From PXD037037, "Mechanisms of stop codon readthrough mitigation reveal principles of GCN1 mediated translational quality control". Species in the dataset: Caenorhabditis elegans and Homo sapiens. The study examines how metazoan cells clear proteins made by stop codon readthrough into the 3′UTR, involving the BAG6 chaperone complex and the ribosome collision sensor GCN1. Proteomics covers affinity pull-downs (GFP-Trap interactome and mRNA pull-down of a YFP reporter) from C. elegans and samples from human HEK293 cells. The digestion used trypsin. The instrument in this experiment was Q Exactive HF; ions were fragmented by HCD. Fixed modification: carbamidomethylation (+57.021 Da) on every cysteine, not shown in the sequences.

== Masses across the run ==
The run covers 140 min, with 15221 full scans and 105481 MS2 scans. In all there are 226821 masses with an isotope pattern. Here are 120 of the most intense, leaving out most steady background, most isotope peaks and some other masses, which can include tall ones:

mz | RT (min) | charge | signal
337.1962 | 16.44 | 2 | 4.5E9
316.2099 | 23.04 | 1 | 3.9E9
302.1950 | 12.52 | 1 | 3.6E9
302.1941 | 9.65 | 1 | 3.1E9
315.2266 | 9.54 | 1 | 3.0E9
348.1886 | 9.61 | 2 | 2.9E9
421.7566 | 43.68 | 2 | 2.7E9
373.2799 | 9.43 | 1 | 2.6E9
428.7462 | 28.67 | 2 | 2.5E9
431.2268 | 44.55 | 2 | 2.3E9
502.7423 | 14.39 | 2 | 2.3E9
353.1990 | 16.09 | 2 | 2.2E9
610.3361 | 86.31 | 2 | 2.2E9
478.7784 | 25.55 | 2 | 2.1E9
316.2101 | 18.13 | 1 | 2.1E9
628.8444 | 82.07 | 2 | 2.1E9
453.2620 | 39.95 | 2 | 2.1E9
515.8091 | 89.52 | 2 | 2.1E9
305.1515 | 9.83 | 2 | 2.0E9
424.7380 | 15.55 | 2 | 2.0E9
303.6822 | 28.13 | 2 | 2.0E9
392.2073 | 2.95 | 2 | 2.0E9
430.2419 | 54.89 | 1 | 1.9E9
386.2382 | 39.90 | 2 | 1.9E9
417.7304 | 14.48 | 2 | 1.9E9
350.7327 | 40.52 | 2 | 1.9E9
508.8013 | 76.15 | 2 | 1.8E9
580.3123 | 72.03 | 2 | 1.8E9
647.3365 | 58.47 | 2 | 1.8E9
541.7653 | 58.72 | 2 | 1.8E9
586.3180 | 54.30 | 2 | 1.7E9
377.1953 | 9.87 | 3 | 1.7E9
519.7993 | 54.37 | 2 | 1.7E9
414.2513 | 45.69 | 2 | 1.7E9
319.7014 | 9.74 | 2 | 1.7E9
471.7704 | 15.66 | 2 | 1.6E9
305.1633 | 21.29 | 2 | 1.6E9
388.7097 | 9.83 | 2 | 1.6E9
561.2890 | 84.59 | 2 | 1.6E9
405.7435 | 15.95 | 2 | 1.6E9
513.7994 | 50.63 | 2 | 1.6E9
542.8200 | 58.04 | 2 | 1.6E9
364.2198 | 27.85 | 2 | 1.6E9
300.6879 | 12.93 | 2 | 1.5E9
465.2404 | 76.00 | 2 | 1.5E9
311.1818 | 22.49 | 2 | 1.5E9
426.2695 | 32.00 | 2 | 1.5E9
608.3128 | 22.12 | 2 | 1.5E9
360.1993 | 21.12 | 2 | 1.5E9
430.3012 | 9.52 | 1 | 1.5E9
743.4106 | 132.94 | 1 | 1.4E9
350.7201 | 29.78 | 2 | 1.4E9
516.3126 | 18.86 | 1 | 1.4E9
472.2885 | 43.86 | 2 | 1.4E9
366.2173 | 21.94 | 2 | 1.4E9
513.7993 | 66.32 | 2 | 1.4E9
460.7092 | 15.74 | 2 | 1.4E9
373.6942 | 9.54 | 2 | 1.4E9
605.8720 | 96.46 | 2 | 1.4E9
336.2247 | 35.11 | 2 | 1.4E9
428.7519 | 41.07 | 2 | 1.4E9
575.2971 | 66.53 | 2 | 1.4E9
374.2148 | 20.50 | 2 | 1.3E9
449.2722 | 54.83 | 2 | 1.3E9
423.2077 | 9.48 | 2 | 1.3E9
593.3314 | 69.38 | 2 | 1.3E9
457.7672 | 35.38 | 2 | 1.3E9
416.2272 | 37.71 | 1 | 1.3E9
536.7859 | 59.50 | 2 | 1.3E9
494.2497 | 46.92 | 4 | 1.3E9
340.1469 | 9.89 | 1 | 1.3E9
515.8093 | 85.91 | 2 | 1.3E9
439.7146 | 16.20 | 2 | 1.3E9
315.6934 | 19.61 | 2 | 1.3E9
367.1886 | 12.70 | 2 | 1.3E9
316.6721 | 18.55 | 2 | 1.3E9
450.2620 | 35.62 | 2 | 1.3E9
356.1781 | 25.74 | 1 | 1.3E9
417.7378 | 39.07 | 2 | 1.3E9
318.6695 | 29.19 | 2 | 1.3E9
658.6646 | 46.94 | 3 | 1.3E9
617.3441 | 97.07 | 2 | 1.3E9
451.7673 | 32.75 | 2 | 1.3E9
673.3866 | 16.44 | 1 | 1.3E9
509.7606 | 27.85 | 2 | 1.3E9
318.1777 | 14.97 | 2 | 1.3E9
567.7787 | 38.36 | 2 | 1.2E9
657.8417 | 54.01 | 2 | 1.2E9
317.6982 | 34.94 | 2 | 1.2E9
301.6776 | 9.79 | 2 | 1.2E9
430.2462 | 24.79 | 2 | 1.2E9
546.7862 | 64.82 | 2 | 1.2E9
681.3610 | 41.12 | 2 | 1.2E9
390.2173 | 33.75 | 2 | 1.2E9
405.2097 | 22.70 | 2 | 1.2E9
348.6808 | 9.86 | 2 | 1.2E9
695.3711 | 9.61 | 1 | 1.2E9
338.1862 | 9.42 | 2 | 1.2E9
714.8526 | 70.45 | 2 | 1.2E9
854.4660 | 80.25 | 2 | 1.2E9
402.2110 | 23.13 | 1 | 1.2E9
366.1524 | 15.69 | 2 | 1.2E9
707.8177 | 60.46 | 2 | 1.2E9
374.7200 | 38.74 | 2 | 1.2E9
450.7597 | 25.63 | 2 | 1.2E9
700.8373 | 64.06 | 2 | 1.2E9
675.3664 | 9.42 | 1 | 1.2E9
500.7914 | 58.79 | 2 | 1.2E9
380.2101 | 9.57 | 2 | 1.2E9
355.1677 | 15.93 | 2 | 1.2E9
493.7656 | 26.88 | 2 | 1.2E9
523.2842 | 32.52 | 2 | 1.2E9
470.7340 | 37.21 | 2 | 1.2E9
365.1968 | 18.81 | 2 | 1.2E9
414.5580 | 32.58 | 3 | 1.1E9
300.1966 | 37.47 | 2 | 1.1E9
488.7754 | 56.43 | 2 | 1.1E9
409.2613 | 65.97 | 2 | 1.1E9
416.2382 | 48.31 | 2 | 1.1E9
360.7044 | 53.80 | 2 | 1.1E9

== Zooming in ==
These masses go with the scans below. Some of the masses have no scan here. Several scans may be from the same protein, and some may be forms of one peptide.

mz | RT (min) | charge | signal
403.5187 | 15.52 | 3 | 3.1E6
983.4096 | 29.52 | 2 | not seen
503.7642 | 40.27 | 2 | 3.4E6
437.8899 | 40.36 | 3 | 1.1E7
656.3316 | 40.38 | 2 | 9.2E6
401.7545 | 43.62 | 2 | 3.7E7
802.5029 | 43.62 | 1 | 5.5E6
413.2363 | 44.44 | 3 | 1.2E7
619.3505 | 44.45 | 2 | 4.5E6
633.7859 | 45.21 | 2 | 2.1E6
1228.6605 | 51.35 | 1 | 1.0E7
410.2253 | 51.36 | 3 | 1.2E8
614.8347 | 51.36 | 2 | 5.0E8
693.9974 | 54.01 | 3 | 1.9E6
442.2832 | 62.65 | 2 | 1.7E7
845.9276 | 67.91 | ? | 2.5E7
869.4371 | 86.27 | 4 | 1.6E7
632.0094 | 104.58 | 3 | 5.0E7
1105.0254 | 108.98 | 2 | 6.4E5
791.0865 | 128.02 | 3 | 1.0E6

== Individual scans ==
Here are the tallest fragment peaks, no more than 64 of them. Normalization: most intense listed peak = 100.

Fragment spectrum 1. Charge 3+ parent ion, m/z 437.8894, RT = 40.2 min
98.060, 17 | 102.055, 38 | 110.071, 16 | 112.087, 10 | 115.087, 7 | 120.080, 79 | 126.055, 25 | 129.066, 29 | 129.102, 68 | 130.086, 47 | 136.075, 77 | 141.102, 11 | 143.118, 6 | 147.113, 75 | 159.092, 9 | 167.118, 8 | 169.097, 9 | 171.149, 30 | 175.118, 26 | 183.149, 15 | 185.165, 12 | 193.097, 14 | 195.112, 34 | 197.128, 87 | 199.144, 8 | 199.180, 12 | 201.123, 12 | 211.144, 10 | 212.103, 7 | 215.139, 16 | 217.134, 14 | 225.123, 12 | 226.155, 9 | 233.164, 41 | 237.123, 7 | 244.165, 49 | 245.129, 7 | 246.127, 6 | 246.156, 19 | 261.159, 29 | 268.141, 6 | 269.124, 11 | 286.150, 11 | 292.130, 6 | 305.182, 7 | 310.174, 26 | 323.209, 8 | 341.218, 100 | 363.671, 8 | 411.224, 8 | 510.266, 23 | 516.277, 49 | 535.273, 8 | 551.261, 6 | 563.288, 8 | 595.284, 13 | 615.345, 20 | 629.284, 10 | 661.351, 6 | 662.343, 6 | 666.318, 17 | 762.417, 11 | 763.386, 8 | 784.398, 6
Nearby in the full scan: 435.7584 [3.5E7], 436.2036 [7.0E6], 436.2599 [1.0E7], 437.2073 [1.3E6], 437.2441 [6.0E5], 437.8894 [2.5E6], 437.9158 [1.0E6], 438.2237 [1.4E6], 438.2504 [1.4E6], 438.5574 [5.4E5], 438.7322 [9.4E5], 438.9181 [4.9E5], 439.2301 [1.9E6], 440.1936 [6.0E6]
Candidate: EIERPFETYK (prob. 99%)
Protein: Proliferation marker protein Ki-67 (MKI67, P46013, Homo sapiens)
Fragment ions:
- a1, 102.06
- imm. R-NH3, 112.09
- imm. F, 120.08
- y1-H2O, 129.10
- y1-NH3, 130.09
- imm. Y, 136.08
- y1, 147.11
- a2, 215.14
- b2-H2O, 225.12
- y2, 310.17
- y3, 411.22
- b4-H2O, 510.27
- y8 2+, 535.27
- y6, 784.40

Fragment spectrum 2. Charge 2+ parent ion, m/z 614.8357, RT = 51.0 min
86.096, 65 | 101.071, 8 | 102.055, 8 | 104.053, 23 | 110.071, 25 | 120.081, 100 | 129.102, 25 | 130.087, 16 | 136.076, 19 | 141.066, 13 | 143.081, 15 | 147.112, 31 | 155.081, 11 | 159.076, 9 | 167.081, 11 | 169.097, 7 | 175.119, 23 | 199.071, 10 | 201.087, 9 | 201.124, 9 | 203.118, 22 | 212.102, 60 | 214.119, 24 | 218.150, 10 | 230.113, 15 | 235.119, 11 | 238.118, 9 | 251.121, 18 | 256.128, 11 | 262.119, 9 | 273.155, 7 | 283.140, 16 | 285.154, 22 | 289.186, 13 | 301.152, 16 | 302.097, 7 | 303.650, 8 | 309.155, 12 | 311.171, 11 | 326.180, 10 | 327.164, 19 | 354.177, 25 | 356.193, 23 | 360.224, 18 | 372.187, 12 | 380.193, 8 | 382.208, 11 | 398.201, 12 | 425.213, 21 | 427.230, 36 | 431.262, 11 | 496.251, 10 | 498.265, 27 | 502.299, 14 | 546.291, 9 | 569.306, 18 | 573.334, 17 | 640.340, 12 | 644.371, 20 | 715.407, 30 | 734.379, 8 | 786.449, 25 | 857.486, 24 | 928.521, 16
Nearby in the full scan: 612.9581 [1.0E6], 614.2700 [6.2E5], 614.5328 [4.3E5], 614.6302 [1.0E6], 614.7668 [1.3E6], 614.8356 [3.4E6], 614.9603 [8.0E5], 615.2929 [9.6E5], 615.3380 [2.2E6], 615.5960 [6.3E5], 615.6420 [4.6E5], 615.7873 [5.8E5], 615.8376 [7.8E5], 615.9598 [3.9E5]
Candidate: QTAAAAALVEQR (prob. 99%)
Protein: Apoptotic enhancer 1 protein (ape-1, Q9XVN3, Caenorhabditis elegans)
Fragment ions:
- imm. L/I, 86.10
- a1, 101.07
- imm. E, 102.06
- y1, 175.12
- b2-H2O, 212.10
- internal AAA, 214.12
- b2, 230.11
- a3, 273.16
- b3-H2O, 283.14
- internal AAAA, 285.15
- b3, 301.15
- b4-H2O, 354.18
- b4, 372.19
- b5-H2O, 425.21
- b6-H2O, 496.25
- y5, 644.37
- y6, 715.41
- y7, 786.45
- y8, 857.49
- y9, 928.52

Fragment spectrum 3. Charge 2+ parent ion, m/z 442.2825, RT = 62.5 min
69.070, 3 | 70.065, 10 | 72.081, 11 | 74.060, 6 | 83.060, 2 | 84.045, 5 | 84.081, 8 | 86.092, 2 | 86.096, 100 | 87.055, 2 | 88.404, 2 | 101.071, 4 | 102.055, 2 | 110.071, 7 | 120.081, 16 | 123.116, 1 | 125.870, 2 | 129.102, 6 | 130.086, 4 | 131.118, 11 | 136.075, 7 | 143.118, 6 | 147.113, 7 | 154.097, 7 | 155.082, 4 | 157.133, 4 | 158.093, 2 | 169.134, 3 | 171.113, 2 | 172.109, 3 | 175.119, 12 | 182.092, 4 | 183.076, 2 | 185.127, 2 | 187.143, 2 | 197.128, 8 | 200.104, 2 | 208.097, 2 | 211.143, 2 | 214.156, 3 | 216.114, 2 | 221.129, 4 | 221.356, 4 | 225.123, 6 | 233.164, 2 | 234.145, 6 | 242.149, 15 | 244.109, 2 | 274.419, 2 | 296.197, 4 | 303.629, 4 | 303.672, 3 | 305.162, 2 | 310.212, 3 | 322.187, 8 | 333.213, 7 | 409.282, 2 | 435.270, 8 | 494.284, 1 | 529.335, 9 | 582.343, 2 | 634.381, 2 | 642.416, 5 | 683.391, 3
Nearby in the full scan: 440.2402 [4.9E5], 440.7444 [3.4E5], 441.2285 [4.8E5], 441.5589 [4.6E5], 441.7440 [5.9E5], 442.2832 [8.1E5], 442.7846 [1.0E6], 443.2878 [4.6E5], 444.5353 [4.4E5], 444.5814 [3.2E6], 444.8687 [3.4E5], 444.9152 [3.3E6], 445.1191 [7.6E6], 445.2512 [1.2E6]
Candidate: IQLPVVSK (prob. 98%)
Protein: Proliferation marker protein Ki-67 (MKI67, P46013, Homo sapiens)
Fragment ions:
- imm. P, 70.07
- imm. V, 72.08
- imm. Q-NH3, 84.05
- imm. K-NH3, 84.08
- imm. L/I, 86.10
- imm. Q, 101.07
- y1-H2O, 129.10
- y1-NH3, 130.09
- y1, 147.11
- internal PV-CO, 169.13
- internal PV, 197.13
- internal LP, 211.14
- a2, 214.16
- b2-NH3, 225.12
- y2, 234.15
- b2, 242.15
- internal PVV, 296.20
- internal LPV, 310.21
- y3, 333.21
- internal LPVV, 409.28
- y5, 529.34
- y6, 642.42

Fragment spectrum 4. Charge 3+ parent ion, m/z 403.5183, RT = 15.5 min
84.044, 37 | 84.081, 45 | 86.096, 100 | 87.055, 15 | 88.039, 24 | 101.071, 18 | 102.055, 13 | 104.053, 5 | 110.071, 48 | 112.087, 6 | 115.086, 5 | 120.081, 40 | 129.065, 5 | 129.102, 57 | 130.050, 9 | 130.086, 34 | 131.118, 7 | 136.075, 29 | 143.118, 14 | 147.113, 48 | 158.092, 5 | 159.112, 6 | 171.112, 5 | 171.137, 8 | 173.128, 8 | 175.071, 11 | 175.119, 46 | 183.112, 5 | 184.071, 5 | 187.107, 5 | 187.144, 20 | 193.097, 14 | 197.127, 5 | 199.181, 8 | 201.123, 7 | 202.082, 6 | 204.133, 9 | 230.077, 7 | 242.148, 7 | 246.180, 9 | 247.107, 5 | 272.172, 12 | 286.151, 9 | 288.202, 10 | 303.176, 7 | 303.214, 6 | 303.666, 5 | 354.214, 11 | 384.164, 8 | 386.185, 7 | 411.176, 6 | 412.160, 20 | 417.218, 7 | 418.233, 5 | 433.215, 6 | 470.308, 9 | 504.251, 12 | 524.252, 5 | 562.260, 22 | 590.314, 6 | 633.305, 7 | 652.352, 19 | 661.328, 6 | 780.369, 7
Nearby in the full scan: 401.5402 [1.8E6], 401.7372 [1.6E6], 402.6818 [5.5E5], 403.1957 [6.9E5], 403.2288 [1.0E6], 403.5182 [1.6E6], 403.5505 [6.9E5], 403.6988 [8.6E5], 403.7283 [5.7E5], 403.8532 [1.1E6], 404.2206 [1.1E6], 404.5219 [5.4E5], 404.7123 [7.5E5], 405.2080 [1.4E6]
Candidate: QYHFESNQR (prob. 99%)
Protein: Peroxisomal biogenesis factor 3 (PEX3, P56589, Homo sapiens)
Fragment ions:
- imm. E-H2O, 84.04
- imm. N, 87.06
- a1, 101.07
- imm. E, 102.06
- imm. H, 110.07
- imm. R-NH3, 112.09
- imm. F, 120.08
- imm. Y, 136.08
- y1-NH3, 158.09
- y1, 175.12
- y2-NH3, 286.15
- y2, 303.18
- b3-H2O, 411.18
- b3-NH3, 412.16
- y3, 417.22
- y4, 504.25
- y5, 633.31
- y6, 780.37

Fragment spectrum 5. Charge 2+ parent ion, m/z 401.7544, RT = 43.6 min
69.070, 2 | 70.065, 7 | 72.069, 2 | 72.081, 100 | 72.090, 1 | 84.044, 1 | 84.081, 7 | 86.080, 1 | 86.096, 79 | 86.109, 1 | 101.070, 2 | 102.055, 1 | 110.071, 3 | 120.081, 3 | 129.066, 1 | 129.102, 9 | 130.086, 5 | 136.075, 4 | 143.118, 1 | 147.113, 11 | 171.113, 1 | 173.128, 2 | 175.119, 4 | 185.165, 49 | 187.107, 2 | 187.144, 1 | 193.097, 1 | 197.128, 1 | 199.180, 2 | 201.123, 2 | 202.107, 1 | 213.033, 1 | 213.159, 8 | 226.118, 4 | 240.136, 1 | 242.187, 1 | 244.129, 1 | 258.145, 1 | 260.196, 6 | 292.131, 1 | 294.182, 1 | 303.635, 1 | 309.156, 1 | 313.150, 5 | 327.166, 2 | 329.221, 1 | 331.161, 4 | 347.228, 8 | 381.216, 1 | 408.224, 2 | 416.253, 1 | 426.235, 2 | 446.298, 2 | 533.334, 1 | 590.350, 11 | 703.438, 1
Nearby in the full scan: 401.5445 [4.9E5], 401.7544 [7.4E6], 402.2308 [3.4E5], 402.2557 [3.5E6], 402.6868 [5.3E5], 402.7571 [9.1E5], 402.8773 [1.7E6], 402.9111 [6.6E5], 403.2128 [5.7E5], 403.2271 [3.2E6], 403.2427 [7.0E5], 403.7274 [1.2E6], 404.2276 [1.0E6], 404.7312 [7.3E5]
Candidate: VLGSVSLK (prob. 99%)
Protein: Peroxisomal biogenesis factor 3 (PEX3, P56589, Homo sapiens)
Fragment ions:
- imm. V, 72.08
- imm. K-NH3, 84.08
- imm. L/I, 86.10
- y1-H2O, 129.10
- y1-NH3, 130.09
- internal LG-CO, 143.12
- y1, 147.11
- internal LG, 171.11
- internal SL-CO, 173.13
- a2, 185.17
- internal SV, 187.11
- internal SL, 201.12
- b2, 213.16
- internal GSV-H2O, 226.12
- internal LGS-H2O, 240.14
- a3, 242.19
- internal GSV, 244.13
- internal LGS, 258.15
- y2, 260.20
- y3-H2O, 329.22
- internal GSVS, 331.16
- y3, 347.23
- y4, 446.30
- y5, 533.33
- y6, 590.35
- y7, 703.44

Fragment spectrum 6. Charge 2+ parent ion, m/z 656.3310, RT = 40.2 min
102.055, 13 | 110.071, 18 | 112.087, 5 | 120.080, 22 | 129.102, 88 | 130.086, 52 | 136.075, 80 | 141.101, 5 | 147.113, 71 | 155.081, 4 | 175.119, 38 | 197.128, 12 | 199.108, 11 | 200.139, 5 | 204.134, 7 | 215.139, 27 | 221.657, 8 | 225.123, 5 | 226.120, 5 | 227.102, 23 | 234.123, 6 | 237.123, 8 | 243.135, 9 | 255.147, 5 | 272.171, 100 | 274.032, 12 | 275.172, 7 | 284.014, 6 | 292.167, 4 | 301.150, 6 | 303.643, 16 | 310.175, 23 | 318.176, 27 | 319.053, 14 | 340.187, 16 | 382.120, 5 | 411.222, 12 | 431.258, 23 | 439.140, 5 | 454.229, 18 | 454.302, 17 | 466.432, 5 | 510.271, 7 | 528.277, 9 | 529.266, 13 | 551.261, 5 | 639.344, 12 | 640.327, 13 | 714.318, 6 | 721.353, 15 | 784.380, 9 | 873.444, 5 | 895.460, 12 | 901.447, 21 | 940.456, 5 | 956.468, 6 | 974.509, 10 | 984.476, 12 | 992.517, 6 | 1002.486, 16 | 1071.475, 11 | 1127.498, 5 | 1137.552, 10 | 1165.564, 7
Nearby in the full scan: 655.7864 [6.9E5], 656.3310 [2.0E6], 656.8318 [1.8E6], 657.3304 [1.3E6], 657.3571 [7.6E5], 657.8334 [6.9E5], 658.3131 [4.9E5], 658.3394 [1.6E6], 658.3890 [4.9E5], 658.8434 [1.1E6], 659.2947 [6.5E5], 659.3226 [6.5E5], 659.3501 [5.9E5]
Same neutral mass as scan 1, at another charge and at about the same time. Shared peaks include that scan's y1, y2, y3 and y6.
Candidate: EIERPFETYK (prob. 99%)
Protein: Proliferation marker protein Ki-67 (MKI67, P46013, Homo sapiens)
Fragment ions:
- a1, 102.06
- imm. R-NH3, 112.09
- imm. F, 120.08
- y1-H2O, 129.10
- y1-NH3, 130.09
- imm. Y, 136.08
- y1, 147.11
- a2, 215.14
- b2-H2O, 225.12
- b2, 243.14
- y2-H2O, 292.17
- y2, 310.18
- y3, 411.22
- b4-H2O, 510.27
- b4, 528.28
- y6, 784.38
- a7, 873.44
- b7, 901.45
- b8-H2O, 984.48
- b8, 1002.49
- a9, 1137.55
- b9, 1165.56

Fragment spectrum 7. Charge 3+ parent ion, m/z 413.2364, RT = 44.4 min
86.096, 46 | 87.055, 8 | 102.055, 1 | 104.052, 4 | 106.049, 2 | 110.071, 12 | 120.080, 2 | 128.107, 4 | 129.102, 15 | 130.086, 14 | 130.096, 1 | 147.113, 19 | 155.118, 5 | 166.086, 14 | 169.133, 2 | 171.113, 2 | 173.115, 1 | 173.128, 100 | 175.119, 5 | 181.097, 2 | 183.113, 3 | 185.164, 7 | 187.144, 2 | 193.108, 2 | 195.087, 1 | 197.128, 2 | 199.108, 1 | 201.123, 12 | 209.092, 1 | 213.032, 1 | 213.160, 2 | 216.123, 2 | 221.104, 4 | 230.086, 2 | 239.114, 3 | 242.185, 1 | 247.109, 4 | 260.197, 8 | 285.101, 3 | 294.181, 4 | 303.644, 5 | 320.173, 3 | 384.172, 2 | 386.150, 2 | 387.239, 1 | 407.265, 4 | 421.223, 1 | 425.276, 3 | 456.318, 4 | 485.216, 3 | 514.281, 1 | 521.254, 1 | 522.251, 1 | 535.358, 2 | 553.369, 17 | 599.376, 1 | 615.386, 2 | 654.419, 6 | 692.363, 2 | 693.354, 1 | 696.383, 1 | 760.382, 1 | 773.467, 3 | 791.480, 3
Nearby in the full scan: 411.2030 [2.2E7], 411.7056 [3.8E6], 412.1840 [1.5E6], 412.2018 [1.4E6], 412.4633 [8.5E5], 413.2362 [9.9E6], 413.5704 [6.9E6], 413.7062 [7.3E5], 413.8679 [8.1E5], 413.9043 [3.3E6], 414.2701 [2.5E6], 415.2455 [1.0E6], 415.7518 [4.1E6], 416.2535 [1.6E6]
Candidate: SLVM[+15.9949]HTPPVLK (prob. 99%)
Protein: Proliferation marker protein Ki-67 (MKI67, P46013, Homo sapiens)
Fragment ions:
- imm. L/I, 86.10
- imm. M, 104.05
- imm. H, 110.07
- y1-H2O, 129.10
- y1-NH3, 130.09
- y1, 147.11
- internal PV-CO, 169.13
- internal TP-CO, 171.11
- a2, 173.13
- internal TP-H2O, 181.10
- b2-H2O, 183.11
- internal LV-CO, 185.16
- internal PV, 197.13
- internal TP, 199.11
- b2, 201.12
- internal LV, 213.16
- internal HT-H2O, 221.10
- internal HT, 239.11
- y2-H2O, 242.19
- internal VM[+15.9949], 247.11
- y2, 260.20
- internal M[+15.9949]H, 285.10
- internal PPV, 294.18
- internal VM[+15.9949]H, 384.17
- internal M[+15.9949]HT, 386.15
- y7-H2O 2+, 387.24
- internal PPVL, 407.27
- y4, 456.32
- internal VM[+15.9949]HT, 485.22
- y5, 553.37
- y6, 654.42
- y7-H2O, 773.47
- y7, 791.48

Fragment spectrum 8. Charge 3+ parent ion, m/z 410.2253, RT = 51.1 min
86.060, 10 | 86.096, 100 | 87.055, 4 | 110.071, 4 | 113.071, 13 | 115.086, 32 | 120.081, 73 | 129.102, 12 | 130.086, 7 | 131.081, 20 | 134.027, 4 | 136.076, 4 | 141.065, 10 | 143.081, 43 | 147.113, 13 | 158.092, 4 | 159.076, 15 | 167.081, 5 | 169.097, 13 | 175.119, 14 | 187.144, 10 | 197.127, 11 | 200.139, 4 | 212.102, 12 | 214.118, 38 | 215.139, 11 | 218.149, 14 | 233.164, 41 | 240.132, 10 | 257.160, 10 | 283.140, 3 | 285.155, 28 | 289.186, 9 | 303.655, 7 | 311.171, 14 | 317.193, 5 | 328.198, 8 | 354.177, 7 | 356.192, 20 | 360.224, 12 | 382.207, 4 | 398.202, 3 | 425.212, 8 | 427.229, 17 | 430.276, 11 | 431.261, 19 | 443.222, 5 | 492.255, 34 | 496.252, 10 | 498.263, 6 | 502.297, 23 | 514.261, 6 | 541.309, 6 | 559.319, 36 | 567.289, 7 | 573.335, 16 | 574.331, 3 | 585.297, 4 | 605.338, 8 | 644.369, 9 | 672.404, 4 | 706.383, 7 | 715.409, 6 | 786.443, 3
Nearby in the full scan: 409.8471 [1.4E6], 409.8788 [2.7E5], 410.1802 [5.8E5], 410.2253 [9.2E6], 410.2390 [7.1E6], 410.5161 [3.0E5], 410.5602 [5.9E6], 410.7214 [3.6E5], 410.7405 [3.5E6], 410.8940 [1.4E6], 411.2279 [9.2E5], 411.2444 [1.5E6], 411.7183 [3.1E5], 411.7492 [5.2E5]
The same neutral mass as scan 2, in a different charge state and at about the same time. Shared peaks include scan 2's y1, y5, y6 and y7.
Candidate: QTAAAAALVEQR (prob. 90%)
Protein: Apoptotic enhancer 1 protein (ape-1, Q9XVN3, Caenorhabditis elegans)
Fragment ions:
- imm. L/I, 86.10
- y1-NH3, 158.09
- y1, 175.12
- b2-H2O, 212.10
- internal AAA, 214.12
- b3-H2O, 283.14
- internal AAAA, 285.16
- b4-H2O, 354.18
- b5-H2O, 425.21
- b5, 443.22
- b6-H2O, 496.25
- b6, 514.26
- b7-H2O, 567.29
- b7, 585.30
- y5, 644.37
- y6, 715.41
- y7, 786.44
Looks chimeric with: FIEIAAR/2 at m/z 410.24, with y3 317.19, y4 430.28, y5 559.32, y6 672.40

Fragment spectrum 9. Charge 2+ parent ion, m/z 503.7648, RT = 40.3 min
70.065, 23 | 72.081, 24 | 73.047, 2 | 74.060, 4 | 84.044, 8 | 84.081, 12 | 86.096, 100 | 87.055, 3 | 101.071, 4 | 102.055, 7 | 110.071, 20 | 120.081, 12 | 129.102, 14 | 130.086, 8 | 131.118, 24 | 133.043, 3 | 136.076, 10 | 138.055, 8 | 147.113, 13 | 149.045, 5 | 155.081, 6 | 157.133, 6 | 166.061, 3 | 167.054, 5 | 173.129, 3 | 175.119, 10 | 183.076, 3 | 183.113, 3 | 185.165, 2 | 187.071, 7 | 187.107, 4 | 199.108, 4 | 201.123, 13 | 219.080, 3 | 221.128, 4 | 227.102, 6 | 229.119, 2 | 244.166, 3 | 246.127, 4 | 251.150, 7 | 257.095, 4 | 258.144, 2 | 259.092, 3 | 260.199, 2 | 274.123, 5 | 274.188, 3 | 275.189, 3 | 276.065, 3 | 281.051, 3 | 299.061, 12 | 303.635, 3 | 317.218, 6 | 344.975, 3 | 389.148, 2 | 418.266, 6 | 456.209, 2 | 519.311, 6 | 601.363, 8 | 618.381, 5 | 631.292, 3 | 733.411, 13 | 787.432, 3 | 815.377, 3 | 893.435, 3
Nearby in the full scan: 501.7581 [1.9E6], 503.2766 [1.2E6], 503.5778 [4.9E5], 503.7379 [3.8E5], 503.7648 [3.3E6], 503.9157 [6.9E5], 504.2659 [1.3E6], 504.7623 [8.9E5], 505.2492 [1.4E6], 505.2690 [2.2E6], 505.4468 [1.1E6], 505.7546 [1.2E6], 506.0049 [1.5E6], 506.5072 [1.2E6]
Candidate: LCDVTTGLK (prob. 99%)
Protein: Cilia- and flagella-associated protein 97 (CFAP97, Q9P2B7, Homo sapiens)
Fragment ions:
- imm. V, 72.08
- imm. T, 74.06
- imm. K-NH3, 84.08
- imm. L/I, 86.10
- y1-H2O, 129.10
- y1-NH3, 130.09
- imm. C(cam), 133.04
- y1, 147.11
- y4-NH3 2+, 201.12
- a2, 246.13
- y2, 260.20
- b2, 274.12
- internal CD, 276.07
- y3, 317.22
- b3, 389.15
- y4, 418.27
- y5, 519.31
- y6-NH3, 601.36
- y6, 618.38
- y7, 733.41
- y8, 893.44

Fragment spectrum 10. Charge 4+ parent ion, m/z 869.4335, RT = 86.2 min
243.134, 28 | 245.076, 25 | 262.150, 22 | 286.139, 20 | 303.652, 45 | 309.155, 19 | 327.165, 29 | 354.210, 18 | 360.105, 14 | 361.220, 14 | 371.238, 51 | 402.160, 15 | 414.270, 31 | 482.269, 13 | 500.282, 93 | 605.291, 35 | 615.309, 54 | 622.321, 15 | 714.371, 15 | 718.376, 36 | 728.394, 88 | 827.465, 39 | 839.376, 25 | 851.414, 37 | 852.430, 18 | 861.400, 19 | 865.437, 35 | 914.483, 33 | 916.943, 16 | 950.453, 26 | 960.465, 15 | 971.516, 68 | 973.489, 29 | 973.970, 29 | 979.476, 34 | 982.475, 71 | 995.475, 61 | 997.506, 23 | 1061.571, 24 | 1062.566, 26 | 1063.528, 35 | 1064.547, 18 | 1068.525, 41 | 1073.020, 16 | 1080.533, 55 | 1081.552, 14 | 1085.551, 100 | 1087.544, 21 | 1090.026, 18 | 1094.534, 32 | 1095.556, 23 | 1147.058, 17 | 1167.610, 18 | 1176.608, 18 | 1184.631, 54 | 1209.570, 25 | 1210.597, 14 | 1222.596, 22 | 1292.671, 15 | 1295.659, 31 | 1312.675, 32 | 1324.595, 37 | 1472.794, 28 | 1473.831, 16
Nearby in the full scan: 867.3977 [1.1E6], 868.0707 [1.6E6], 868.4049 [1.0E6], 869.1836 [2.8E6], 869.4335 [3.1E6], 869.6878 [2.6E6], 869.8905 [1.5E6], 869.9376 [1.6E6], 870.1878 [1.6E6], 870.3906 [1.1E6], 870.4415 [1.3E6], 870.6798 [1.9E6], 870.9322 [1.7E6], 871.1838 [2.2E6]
Candidate: IEIHEQEAILHNFSSTNPTQVNGSVIDEPVR with an M+1 precursor (prob. 70%); else IEIHEQEAILHNFSSTNPTQ[+0.9840]VNGSVIDEPVR (prob. 10%); else IEIHEQEAILHNFSSTN[+0.9840]PTQVNGSVIDEPVR (prob. 5%)
Protein: Proliferation marker protein Ki-67 (MKI67, P46013, Homo sapiens)
Fragment ions (best match):
- b2, 243.13
- internal DE, 245.08
- internal PTQ-H2O, 309.16
- internal PTQ, 327.17
- y3-NH3, 354.21
- y3, 371.24
- y4-H2O, 482.27
- y4, 500.28
- y5, 615.31
- b5, 622.32
- b12 2+, 714.37
- y6, 728.39
- y7, 827.47
- b7-H2O, 861.40
- y8, 914.48
- b16-NH3 2+, 916.94
- b8, 950.45
- y9, 971.52
- b17-H2O 2+, 973.49
- b17-NH3 2+, 973.97
- b17 2+, 982.48
- b9, 1063.53
- y10-NH3, 1068.53
- b19-NH3 2+, 1073.02
- y10, 1085.55
- y11-NH3, 1167.61
- b10, 1176.61
- y11, 1184.63
- b11-H2O, 1295.66
- y12, 1312.68

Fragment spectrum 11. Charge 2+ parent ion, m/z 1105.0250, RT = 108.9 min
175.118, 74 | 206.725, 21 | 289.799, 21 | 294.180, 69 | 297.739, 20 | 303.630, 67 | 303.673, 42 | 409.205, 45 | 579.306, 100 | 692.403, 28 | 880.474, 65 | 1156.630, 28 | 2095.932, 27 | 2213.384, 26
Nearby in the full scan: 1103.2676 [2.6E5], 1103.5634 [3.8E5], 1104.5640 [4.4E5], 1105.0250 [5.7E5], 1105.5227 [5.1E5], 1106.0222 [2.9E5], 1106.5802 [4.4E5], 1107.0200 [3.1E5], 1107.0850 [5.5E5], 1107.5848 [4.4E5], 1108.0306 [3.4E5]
Candidate: FAEDNFNNTYISTIGIDFK (prob. 90%)
Protein: Ras-related protein Rab-13 (RAB13, P51153, Homo sapiens)
Fragment ions:
- y2, 294.18
- y3, 409.21
- y5, 579.31
- y6, 692.40
- y8, 880.47
- y10, 1156.63

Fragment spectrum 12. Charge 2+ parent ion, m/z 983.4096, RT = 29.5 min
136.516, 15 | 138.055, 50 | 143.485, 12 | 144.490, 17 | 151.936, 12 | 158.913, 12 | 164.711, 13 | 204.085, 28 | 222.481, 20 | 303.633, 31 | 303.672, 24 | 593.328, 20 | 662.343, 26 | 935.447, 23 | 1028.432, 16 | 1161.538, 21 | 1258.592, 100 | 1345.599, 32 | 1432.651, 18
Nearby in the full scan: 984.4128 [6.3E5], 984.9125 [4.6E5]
Candidate: M[+15.9949]PCESSPPESADTPTSTR (prob. 90%)
Protein: Proliferation marker protein Ki-67 (MKI67, P46013, Homo sapiens)
Fragment ions:
- y6, 662.34
- y9, 935.45
- y11, 1161.54
- y12, 1258.59
- y13, 1345.60
- y14, 1432.65

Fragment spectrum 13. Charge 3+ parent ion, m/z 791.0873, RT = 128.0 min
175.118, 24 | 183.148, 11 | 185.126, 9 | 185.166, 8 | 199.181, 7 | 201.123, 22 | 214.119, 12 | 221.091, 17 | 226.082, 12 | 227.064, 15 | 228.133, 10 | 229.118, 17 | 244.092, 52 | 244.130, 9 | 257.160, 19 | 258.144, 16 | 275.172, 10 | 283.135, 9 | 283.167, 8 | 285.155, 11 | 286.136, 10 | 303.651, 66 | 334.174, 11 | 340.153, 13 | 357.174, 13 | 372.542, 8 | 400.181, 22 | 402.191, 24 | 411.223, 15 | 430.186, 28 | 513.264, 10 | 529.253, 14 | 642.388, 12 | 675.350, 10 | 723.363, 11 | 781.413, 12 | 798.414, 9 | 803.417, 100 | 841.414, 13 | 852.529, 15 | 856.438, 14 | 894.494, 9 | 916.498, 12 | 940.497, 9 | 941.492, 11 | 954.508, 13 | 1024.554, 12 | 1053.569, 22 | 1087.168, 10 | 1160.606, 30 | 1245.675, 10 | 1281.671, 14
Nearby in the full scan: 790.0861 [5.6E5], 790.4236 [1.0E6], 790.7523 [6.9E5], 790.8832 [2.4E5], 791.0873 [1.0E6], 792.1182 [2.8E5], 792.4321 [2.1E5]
Candidate: none found

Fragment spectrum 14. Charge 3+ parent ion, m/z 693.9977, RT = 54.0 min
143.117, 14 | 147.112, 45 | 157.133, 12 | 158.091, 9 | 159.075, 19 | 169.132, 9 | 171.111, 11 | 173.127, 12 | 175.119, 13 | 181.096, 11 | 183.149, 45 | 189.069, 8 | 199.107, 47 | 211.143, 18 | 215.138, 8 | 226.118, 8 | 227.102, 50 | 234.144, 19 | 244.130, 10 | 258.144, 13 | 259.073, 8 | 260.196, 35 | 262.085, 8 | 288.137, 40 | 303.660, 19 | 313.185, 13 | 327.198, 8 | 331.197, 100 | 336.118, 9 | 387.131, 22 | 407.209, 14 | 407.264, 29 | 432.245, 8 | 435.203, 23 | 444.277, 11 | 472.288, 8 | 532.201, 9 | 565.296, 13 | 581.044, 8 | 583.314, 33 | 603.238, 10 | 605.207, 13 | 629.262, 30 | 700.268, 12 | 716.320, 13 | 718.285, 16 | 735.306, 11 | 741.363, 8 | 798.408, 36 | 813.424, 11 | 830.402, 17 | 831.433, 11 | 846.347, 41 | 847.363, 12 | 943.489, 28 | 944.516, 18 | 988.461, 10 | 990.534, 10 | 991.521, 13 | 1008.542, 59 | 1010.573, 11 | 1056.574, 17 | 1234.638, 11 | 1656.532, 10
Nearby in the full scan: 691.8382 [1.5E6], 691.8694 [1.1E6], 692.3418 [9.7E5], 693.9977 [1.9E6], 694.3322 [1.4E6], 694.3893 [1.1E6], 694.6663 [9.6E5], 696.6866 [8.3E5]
Candidate: MPCQ[+0.9840]SLQPEPINTPTHTK (prob. 80%)
Protein: Proliferation marker protein Ki-67 (MKI67, P46013, Homo sapiens), if the peptide is right
Fragment ions:
- y1, 147.11
- internal PCQ[+0.9840], 387.13
- y5, 583.31
- b5, 605.21
- b6-H2O, 700.27
- b6, 718.29
- y7, 798.41
- b7, 846.35
- y9-H2O, 990.53
- y9-NH3, 991.52
- y9, 1008.54
- y11, 1234.64

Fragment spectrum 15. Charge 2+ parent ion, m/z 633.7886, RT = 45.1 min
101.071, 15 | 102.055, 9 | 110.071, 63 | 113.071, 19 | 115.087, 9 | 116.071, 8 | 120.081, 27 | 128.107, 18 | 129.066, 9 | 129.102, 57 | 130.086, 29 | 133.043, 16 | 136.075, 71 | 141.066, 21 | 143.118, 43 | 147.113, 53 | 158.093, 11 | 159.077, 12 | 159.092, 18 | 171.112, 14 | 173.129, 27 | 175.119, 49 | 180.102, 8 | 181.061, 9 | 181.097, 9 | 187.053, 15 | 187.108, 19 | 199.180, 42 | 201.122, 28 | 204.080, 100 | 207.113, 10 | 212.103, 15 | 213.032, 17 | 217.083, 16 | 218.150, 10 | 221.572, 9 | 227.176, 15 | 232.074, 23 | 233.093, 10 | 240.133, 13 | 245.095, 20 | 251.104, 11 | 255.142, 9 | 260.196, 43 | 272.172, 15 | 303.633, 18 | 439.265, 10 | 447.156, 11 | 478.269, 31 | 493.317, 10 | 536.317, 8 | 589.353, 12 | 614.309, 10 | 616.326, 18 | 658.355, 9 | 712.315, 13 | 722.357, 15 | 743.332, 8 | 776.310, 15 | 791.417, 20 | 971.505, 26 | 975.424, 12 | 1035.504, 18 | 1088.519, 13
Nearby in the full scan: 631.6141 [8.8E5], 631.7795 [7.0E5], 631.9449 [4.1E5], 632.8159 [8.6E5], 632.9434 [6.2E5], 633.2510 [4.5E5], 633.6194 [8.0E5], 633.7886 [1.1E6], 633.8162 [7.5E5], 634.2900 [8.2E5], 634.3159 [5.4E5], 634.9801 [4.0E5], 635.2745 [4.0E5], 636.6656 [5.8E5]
Candidate: CAPM[+15.9949]SDLTDLK (prob. 99%)
Protein: Proliferation marker protein Ki-67 (MKI67, P46013, Homo sapiens)
Fragment ions:
- y1-H2O, 129.10
- y1-NH3, 130.09
- a1, 133.04
- y1, 147.11
- a2, 204.08
- b2, 232.07
- y2, 260.20
- internal PM[+15.9949]SD, 447.16
- y5, 589.35
- y7, 791.42
- y9-CH4SO, 971.51
- y9, 1035.50
- y10-H2O, 1088.52

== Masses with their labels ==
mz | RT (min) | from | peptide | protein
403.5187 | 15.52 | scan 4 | QYHFESNQR | PEX3
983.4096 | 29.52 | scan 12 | M[+15.9949]PCESSPPESADTPTSTR | MKI67
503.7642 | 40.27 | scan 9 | LCDVTTGLK | CFAP97
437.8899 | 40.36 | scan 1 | EIERPFETYK | MKI67
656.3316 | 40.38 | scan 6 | EIERPFETYK | MKI67
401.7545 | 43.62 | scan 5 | VLGSVSLK | PEX3
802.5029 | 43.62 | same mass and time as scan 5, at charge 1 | VLGSVSLK | PEX3
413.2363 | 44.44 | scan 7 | SLVM[+15.9949]HTPPVLK | MKI67
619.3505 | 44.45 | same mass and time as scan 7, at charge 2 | SLVM[+15.9949]HTPPVLK | MKI67
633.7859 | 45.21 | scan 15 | CAPM[+15.9949]SDLTDLK | MKI67
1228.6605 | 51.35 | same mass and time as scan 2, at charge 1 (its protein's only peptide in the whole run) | QTAAAAALVEQR | ape-1 (rests on one peptide)
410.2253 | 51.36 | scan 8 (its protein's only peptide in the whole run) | QTAAAAALVEQR | ape-1 (rests on one peptide)
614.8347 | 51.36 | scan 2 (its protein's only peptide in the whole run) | QTAAAAALVEQR | ape-1 (rests on one peptide)
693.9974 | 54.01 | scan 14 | MPCQ[+0.9840]SLQPEPINTPTHTK (uncertain) | MKI67, if the peptide is right
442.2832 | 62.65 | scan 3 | IQLPVVSK | MKI67
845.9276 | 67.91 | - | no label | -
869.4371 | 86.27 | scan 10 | IEIHEQEAILHNFSSTNPTQVNGSVIDEPVR with an M+1 precursor (modification uncertain) | MKI67
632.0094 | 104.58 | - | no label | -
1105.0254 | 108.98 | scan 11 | FAEDNFNNTYISTIGIDFK | RAB13
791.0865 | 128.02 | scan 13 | no label | -

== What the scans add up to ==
- Scans 1, 3, 6, 7, 10, 12 and 15: 6 peptides of Proliferation marker protein Ki-67 (MKI67, P46013, Homo sapiens). These scans cover residues 39-46, 51-81, 538-548, 924-933, 958-968 and 1371-1388 of its 3256 residues. Scan 14 may belong here too.
- Scans 4 and 5: 2 peptides of Peroxisomal biogenesis factor 3 (PEX3, P56589, Homo sapiens). These scans cover residues 55-63 and 190-197 of its 373 residues.